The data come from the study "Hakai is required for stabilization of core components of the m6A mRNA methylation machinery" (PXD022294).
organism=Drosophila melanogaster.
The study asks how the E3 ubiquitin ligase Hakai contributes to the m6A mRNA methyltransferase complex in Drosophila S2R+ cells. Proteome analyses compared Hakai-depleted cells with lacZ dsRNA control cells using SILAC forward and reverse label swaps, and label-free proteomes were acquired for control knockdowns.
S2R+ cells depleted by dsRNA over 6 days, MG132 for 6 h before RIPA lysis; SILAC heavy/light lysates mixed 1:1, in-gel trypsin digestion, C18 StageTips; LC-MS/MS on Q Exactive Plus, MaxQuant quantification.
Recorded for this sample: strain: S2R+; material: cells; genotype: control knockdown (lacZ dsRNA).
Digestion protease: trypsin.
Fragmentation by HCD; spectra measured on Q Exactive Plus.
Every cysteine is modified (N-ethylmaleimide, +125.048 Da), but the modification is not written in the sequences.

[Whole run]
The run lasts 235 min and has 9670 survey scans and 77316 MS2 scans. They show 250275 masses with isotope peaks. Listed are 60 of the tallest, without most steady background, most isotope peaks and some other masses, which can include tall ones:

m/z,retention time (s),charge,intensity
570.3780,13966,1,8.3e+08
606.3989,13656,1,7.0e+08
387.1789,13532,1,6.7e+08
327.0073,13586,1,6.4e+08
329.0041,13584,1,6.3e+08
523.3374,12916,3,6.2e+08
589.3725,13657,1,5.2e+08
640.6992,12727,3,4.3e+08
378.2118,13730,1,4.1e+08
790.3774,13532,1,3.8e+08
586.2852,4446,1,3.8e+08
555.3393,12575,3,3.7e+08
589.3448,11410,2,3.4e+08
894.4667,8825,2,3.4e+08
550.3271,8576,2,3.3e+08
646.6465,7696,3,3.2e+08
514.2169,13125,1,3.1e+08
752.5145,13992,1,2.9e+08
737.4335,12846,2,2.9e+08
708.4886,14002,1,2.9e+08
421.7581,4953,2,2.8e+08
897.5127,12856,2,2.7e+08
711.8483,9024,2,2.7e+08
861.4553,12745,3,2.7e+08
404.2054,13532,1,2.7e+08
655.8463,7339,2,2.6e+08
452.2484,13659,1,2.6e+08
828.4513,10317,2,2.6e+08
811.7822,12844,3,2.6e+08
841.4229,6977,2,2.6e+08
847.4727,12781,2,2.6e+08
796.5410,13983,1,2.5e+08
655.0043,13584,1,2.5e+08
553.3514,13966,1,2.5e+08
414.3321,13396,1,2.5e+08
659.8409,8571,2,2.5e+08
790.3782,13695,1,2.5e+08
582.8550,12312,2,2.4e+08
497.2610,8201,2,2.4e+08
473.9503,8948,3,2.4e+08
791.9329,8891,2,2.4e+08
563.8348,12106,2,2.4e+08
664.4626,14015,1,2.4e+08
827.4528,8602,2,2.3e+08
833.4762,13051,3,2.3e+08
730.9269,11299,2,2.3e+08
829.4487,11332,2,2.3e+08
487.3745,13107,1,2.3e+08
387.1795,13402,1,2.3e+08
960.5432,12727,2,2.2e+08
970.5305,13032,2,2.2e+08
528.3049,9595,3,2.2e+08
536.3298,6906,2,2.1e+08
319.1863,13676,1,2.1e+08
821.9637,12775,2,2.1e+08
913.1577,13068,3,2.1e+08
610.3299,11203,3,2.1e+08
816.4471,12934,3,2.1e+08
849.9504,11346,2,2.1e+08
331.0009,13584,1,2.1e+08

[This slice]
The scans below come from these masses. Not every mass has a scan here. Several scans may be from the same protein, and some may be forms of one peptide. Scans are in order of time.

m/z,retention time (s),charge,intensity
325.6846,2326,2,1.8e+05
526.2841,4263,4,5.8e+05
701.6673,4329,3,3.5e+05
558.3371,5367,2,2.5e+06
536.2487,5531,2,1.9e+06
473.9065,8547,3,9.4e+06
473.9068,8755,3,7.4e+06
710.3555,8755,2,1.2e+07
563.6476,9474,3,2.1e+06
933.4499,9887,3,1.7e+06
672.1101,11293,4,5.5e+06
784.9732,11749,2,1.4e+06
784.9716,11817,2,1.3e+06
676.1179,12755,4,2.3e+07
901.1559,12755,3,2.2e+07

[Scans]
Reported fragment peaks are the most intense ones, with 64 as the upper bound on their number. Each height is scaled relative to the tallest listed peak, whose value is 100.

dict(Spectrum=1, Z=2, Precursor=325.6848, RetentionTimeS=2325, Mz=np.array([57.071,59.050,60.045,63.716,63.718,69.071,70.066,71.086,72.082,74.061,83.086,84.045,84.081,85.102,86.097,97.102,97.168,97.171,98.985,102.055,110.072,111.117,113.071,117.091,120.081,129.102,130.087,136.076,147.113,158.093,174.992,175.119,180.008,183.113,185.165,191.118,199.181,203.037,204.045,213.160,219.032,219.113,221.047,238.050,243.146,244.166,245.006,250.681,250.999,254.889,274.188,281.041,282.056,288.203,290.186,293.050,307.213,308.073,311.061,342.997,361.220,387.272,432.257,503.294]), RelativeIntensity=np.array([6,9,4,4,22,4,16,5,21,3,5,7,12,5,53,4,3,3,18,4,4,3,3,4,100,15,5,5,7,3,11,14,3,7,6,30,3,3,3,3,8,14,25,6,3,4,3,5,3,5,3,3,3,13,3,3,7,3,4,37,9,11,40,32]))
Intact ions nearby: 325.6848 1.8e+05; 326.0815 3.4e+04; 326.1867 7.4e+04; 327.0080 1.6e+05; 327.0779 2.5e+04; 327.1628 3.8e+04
What it could be: unknown

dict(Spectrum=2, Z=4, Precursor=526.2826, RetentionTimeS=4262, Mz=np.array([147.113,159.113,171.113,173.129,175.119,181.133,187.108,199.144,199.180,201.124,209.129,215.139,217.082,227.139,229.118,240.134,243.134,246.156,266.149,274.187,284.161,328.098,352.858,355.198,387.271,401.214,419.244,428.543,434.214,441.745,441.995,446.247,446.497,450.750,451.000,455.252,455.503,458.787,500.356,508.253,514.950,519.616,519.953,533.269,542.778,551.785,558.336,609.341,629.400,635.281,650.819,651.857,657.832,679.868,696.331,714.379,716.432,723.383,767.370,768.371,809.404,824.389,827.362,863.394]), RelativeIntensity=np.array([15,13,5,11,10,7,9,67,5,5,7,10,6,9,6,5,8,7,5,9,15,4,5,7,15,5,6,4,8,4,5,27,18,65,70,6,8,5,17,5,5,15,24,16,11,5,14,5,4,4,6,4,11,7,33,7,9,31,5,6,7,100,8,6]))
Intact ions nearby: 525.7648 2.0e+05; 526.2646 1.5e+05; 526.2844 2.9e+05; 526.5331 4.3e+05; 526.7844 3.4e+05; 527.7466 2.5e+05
What it could be: no peptide assigned

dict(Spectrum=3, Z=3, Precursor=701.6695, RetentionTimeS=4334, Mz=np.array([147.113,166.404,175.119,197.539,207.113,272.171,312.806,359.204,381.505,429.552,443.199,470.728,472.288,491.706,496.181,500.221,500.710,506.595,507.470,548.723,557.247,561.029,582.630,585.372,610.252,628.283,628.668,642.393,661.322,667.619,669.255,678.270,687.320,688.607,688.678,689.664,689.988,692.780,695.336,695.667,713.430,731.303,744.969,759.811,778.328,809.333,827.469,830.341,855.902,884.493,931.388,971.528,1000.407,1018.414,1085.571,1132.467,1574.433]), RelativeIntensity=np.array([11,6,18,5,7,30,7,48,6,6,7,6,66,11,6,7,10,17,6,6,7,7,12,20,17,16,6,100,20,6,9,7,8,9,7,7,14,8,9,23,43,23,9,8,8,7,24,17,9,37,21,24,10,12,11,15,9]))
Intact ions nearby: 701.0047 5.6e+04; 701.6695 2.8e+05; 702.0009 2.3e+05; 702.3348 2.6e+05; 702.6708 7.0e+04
What it could be:
1. AYAHGGASDTSNSGNAGILSPR	0.99
From: Maternal protein pumilio (pum, P25822)
Labelled peaks:
mz,ion
642.393,y6
472.288,y4
359.204,y3
713.430,y7
884.493,y9
272.171,y2
971.528,y10
827.469,y8
695.667,precursor-H2O 3+
731.303,b16 2+
931.388,b10
585.372,y5
175.119,y1
610.252,b13 2+
830.341,b9
628.283,b7
1132.467,b12
1018.414,b11
1085.571,y11
1000.407,b11-H2O
500.710,b11-H2O 2+
759.811,b17 2+
207.113,a2
500.221,b5
557.247,b6
443.199,b4

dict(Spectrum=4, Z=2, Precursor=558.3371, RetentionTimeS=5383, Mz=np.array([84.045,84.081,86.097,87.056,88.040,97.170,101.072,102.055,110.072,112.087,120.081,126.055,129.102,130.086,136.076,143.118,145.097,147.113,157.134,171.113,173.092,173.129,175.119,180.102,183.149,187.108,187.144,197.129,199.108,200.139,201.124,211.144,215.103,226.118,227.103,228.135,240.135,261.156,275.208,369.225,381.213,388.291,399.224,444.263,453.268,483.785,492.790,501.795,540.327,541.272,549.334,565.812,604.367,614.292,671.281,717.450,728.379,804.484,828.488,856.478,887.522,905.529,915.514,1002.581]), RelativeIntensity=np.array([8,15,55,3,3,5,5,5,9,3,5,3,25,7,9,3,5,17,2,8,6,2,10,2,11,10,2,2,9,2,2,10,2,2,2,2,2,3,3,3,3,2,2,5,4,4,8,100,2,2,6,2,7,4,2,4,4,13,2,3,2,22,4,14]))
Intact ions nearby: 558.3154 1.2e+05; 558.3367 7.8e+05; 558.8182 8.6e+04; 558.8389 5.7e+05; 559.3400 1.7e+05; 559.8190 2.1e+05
What it could be: not identified

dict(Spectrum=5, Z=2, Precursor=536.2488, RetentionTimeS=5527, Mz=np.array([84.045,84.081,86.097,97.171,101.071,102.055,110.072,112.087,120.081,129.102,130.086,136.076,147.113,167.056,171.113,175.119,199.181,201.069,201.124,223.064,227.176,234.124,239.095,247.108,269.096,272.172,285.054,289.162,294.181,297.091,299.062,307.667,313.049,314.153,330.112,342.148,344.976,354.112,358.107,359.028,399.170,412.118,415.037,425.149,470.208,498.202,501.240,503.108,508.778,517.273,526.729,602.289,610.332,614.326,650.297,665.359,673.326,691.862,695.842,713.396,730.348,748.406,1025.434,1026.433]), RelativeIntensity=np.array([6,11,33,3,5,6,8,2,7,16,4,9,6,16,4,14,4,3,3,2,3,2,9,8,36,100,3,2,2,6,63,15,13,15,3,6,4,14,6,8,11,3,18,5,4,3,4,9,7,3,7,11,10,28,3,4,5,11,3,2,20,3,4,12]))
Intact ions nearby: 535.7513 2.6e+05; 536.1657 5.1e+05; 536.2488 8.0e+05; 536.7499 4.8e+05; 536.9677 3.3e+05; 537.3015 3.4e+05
What it could be:
1. CLGATNDPR	0.99
From: Protein transport protein Sec31A (Sec31, A1Z7J6)
Labelled peaks:
mz,ion
272.172,y2
86.097,imm L/I
730.348,y7
314.153,a2
175.119,y1
399.170,b3
602.289,y5
342.148,b2
673.326,y6
501.240,y4
470.208,b4
201.069,a1
112.087,imm R-NH3

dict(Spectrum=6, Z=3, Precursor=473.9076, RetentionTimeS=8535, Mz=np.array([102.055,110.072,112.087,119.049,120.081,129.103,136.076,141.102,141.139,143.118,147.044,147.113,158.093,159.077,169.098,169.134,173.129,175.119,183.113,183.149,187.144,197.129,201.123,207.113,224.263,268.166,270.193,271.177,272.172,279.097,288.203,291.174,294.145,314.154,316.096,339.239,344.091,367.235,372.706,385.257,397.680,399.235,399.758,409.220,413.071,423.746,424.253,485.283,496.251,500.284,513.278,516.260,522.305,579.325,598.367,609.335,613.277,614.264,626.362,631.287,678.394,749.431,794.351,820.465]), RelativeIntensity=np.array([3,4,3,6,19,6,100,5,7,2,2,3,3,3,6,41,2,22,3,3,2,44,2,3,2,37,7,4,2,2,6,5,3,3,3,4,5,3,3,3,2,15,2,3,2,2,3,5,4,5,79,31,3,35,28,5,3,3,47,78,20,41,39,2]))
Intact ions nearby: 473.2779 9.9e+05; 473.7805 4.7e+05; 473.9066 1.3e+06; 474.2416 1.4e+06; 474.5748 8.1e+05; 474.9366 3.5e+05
What it could be:
1. RLENLYDCLR	0.99
From: Protein transport protein Sec31A (Sec31, A1Z7J6)
Labelled peaks:
mz,ion
136.076,imm Y
513.278,b4
631.287,y4
626.362,b5
794.351,y5
516.260,y3
598.367,a5
175.119,y1
399.235,b3
270.193,b2
288.203,y2
344.091,internal DC
609.335,b5-NH3
485.283,a4
496.251,b4-NH3
271.177,y2-NH3
158.093,y1-NH3
102.055,imm E
112.087,imm R-NH3
614.264,y4-NH3
316.096,internal DC-CO
613.277,y4-H2O
397.680,y5 2+
279.097,internal YD

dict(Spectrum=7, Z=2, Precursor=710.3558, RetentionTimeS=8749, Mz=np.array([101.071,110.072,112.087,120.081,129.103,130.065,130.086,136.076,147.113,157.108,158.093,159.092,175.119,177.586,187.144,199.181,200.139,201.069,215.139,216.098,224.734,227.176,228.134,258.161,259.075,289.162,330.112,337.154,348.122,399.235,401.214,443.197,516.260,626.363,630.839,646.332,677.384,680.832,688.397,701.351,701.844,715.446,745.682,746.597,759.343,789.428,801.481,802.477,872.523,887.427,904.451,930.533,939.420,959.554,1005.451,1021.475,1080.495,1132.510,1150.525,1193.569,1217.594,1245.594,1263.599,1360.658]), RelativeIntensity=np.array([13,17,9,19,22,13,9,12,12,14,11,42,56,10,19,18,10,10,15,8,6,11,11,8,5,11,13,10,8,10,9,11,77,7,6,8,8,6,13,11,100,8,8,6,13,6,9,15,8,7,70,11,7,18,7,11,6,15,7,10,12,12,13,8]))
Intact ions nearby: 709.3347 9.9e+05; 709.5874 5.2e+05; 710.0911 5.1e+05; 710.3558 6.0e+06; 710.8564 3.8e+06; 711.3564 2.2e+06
The same neutral mass as scan 6, at another charge, but 4 min later. Recurring here: that scan's b3, b5, y1 and y3.
What it could be:
1. RLENLYDCLR	0.99
From: Protein transport protein Sec31A (Sec31, A1Z7J6)
Labelled peaks:
mz,ion
701.844,precursor-NH3 2+
516.260,y3
904.451,b7
175.119,y1
1132.510,b8
157.108,y1-H2O
1263.599,y9
136.076,imm Y
1245.594,b9
1217.594,a9
701.351,precursor-H2O 2+
228.134,internal NL
1021.475,y7
158.093,y1-NH3
399.235,b3
200.139,internal NL-CO
112.087,imm R-NH3
1150.525,y8
626.363,b5
887.427,b7-NH3
789.428,b6

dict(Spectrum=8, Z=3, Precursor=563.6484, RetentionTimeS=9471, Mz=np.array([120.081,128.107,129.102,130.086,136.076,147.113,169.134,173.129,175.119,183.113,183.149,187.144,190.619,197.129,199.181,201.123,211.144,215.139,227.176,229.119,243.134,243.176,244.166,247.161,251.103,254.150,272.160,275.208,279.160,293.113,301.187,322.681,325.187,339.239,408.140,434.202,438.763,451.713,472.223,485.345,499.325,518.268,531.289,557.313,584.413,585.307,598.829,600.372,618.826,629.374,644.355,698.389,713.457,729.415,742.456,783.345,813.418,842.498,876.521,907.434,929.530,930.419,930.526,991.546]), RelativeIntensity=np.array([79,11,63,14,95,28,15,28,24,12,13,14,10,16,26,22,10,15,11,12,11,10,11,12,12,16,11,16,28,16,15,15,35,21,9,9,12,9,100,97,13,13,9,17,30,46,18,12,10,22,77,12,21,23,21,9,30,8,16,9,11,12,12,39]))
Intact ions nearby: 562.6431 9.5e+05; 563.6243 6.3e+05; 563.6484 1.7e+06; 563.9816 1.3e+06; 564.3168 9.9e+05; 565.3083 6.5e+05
What it could be: no reliable match

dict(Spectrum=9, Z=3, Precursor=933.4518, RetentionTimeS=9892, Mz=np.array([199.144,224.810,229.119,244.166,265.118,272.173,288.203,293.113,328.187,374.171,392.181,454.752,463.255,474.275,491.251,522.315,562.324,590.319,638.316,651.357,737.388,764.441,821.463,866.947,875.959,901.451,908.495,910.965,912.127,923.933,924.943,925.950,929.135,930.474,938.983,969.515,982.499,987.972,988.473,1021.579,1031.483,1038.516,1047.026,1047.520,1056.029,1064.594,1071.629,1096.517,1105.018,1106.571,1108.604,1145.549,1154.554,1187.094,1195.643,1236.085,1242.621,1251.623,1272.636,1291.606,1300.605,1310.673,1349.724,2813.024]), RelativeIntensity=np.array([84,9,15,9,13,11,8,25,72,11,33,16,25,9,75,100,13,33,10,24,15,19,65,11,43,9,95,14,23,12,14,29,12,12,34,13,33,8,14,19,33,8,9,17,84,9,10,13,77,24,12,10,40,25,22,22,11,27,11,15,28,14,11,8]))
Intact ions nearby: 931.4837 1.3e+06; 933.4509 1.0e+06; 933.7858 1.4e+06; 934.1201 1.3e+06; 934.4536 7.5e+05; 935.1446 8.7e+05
What it could be:
1. VVEYVFSGS[Phospho]PTNKDSSLSGLEPHLR	0.95
From: Maternal protein pumilio (pum, P25822)
Labelled peaks:
mz,ion
522.315,y4
908.495,y8
1056.029,y20-H3PO4 2+
199.144,b2
1105.018,y20 2+
491.251,b4
328.187,b3
821.463,y7
875.959,y16 2+
1154.554,y21 2+
938.983,y18-H3PO4 2+
392.181,internal VEY
982.499,y19-H3PO4 2+
1031.483,y19 2+
590.319,b5
1300.605,y23 2+
1251.623,y23-H3PO4 2+
463.255,a4
1187.094,y22-H3PO4 2+
293.113,internal EY
651.357,y5
1236.085,y22 2+
1195.643,y11
764.441,y6
1021.579,y9
1047.520,b10-H3PO4
454.752,y8 2+
1291.606,y23-H2O 2+
229.119,internal VE
737.388,b6
988.473,y18 2+ isotope
1310.673,y12
265.118,internal EY-CO
562.324,a5
1108.604,y10
374.171,internal VEY-H2O
866.947,y16-H2O 2+
1145.549,y21-H2O 2+
288.203,y2
987.972,y18 2+

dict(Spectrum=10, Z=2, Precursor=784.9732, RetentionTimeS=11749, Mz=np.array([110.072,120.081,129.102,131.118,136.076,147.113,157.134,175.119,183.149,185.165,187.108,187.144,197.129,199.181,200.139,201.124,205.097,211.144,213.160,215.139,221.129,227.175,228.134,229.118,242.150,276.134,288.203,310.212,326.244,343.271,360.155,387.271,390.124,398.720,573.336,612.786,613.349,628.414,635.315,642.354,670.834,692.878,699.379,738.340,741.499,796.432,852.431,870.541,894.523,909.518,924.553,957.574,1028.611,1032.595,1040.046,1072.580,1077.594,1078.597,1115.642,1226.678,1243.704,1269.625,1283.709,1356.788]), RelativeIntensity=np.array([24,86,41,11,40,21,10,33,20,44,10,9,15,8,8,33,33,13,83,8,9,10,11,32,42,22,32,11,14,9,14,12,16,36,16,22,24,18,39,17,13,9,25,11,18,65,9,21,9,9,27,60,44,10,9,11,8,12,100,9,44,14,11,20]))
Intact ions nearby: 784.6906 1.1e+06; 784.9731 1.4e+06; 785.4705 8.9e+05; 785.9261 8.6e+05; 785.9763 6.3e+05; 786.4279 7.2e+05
What it could be:
1. VLLQSASELQLVLR	0.99
From: Protein transport protein Sec31A (Sec31, A1Z7J6)
Labelled peaks:
mz,ion
1115.642,y10
213.160,b2
957.574,y8
185.165,a2
1243.704,y11
1028.611,y9
175.119,y1
288.203,y2
613.349,y11-H2O 2+
870.541,y7
1356.788,y12
741.499,y6
628.414,y5
326.244,b3
387.271,y3
1226.678,y11-NH3

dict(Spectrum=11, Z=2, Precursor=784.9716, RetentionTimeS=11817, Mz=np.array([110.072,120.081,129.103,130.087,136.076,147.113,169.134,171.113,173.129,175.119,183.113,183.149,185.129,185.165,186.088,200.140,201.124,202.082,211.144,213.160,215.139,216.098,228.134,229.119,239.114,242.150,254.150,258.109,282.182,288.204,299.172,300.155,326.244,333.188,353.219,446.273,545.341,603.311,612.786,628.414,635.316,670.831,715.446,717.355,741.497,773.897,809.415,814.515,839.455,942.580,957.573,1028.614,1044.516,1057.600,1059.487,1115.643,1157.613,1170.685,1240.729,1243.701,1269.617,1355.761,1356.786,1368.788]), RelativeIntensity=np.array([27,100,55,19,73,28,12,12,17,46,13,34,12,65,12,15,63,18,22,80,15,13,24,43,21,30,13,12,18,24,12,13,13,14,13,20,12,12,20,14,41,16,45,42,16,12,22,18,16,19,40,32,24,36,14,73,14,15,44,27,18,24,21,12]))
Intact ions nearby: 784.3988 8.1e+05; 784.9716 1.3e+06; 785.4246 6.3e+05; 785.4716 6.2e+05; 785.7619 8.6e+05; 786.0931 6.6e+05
Same precursor as scan 10. Shared peaks include that scan's y2, y5, y6, y8, y9, y10, y11 and y12.
What it could be:
1. VLLQSASELQLVLR	0.99
From: Protein transport protein Sec31A (Sec31, A1Z7J6)
Labelled peaks:
mz,ion
213.160,b2
1115.643,y10
185.165,a2
175.119,y1
957.573,y8
1028.614,y9
1243.701,y11
288.204,y2
1356.786,y12
741.497,y6
628.414,y5
326.244,b3
Another precursor seems to contribute: VIANLDQVGLVLTGR [z=2] - y3 333.188, y4 446.273, y5 545.341, y7 715.446, y8 814.515, y9 942.580, y10 1057.600, y11 1170.685, y13 1355.761

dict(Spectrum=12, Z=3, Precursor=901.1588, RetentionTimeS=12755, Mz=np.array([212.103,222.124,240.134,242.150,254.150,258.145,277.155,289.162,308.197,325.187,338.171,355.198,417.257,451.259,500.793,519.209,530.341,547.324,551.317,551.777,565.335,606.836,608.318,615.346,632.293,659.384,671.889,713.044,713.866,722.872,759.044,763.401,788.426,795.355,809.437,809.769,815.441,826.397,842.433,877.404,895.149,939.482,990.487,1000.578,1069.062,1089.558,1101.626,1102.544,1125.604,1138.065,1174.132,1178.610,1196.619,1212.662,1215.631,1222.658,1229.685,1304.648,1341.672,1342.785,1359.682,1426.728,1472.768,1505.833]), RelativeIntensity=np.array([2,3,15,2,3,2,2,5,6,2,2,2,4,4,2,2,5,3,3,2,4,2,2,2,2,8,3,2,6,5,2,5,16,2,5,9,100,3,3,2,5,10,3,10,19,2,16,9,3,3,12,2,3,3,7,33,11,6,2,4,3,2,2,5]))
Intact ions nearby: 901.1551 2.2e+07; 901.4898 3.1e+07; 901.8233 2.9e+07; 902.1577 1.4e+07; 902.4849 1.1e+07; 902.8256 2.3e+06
What it could be:
1. EKPPLPEEYIYLQTVLEELKNR	0.90
From: Protein transport protein Sec31A (Sec31, A1Z7J6)
Labelled peaks:
mz,ion
815.441,y20 3+
1222.658,y20 2+
1069.062,y17 2+
788.426,y6
1101.626,y9
240.134,b2-H2O
1174.132,y19 2+
1229.685,y10
1000.578,y8
659.384,y5
308.197,internal PPL
530.341,y4
895.149,precursor-H2O 3+
1505.833,y12
289.162,y2
451.259,y7 2+
417.257,y3
565.335,b5
551.317,y9 2+
547.324,b5-H2O
1196.619,b10
1359.682,b11
1125.604,y18 2+
842.433,b14-H2O 2+
1212.662,y10-NH3
671.889,y11 2+
338.171,b3-NH3
500.793,y8 2+
355.198,b3
1472.768,b12
632.293,internal PEEYI
615.346,y10 2+
1178.610,b10-H2O
258.145,b2
795.355,internal PEEYIY
606.836,y10-NH3 2+
519.209,internal PEEY
1341.672,b11-H2O
242.150,internal LQ
277.155,internal YI

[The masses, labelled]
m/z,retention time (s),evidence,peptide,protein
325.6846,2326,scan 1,no label,-
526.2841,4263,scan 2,no label,-
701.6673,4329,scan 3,AYAHGGASDTSNSGNAGILSPR,pum
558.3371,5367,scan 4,no label,-
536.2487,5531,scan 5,CLGATNDPR,Sec31
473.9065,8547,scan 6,RLENLYDCLR,Sec31
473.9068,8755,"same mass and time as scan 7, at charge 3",RLENLYDCLR,Sec31
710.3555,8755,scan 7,RLENLYDCLR,Sec31
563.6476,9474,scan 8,no label,-
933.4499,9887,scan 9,VVEYVFSGS[Phospho]PTNKDSSLSGLEPHLR,pum
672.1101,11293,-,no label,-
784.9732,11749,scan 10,VLLQSASELQLVLR,Sec31
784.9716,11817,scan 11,VLLQSASELQLVLR,Sec31
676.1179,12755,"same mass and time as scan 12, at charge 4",EKPPLPEEYIYLQTVLEELKNR,Sec31
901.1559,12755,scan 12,EKPPLPEEYIYLQTVLEELKNR,Sec31

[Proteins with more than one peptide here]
- Scans 3 and 9: 2 peptides of Maternal protein pumilio (pum, P25822). These scans cover residues 434-455 and 462-486 of its 1533 residues.
- Scans 5, 6, 7, 10, 11 and 12: 4 peptides of Protein transport protein Sec31A (Sec31, A1Z7J6). These scans cover residues 1126-1156, 1167-1176 and 1228-1241 of its 1241 residues.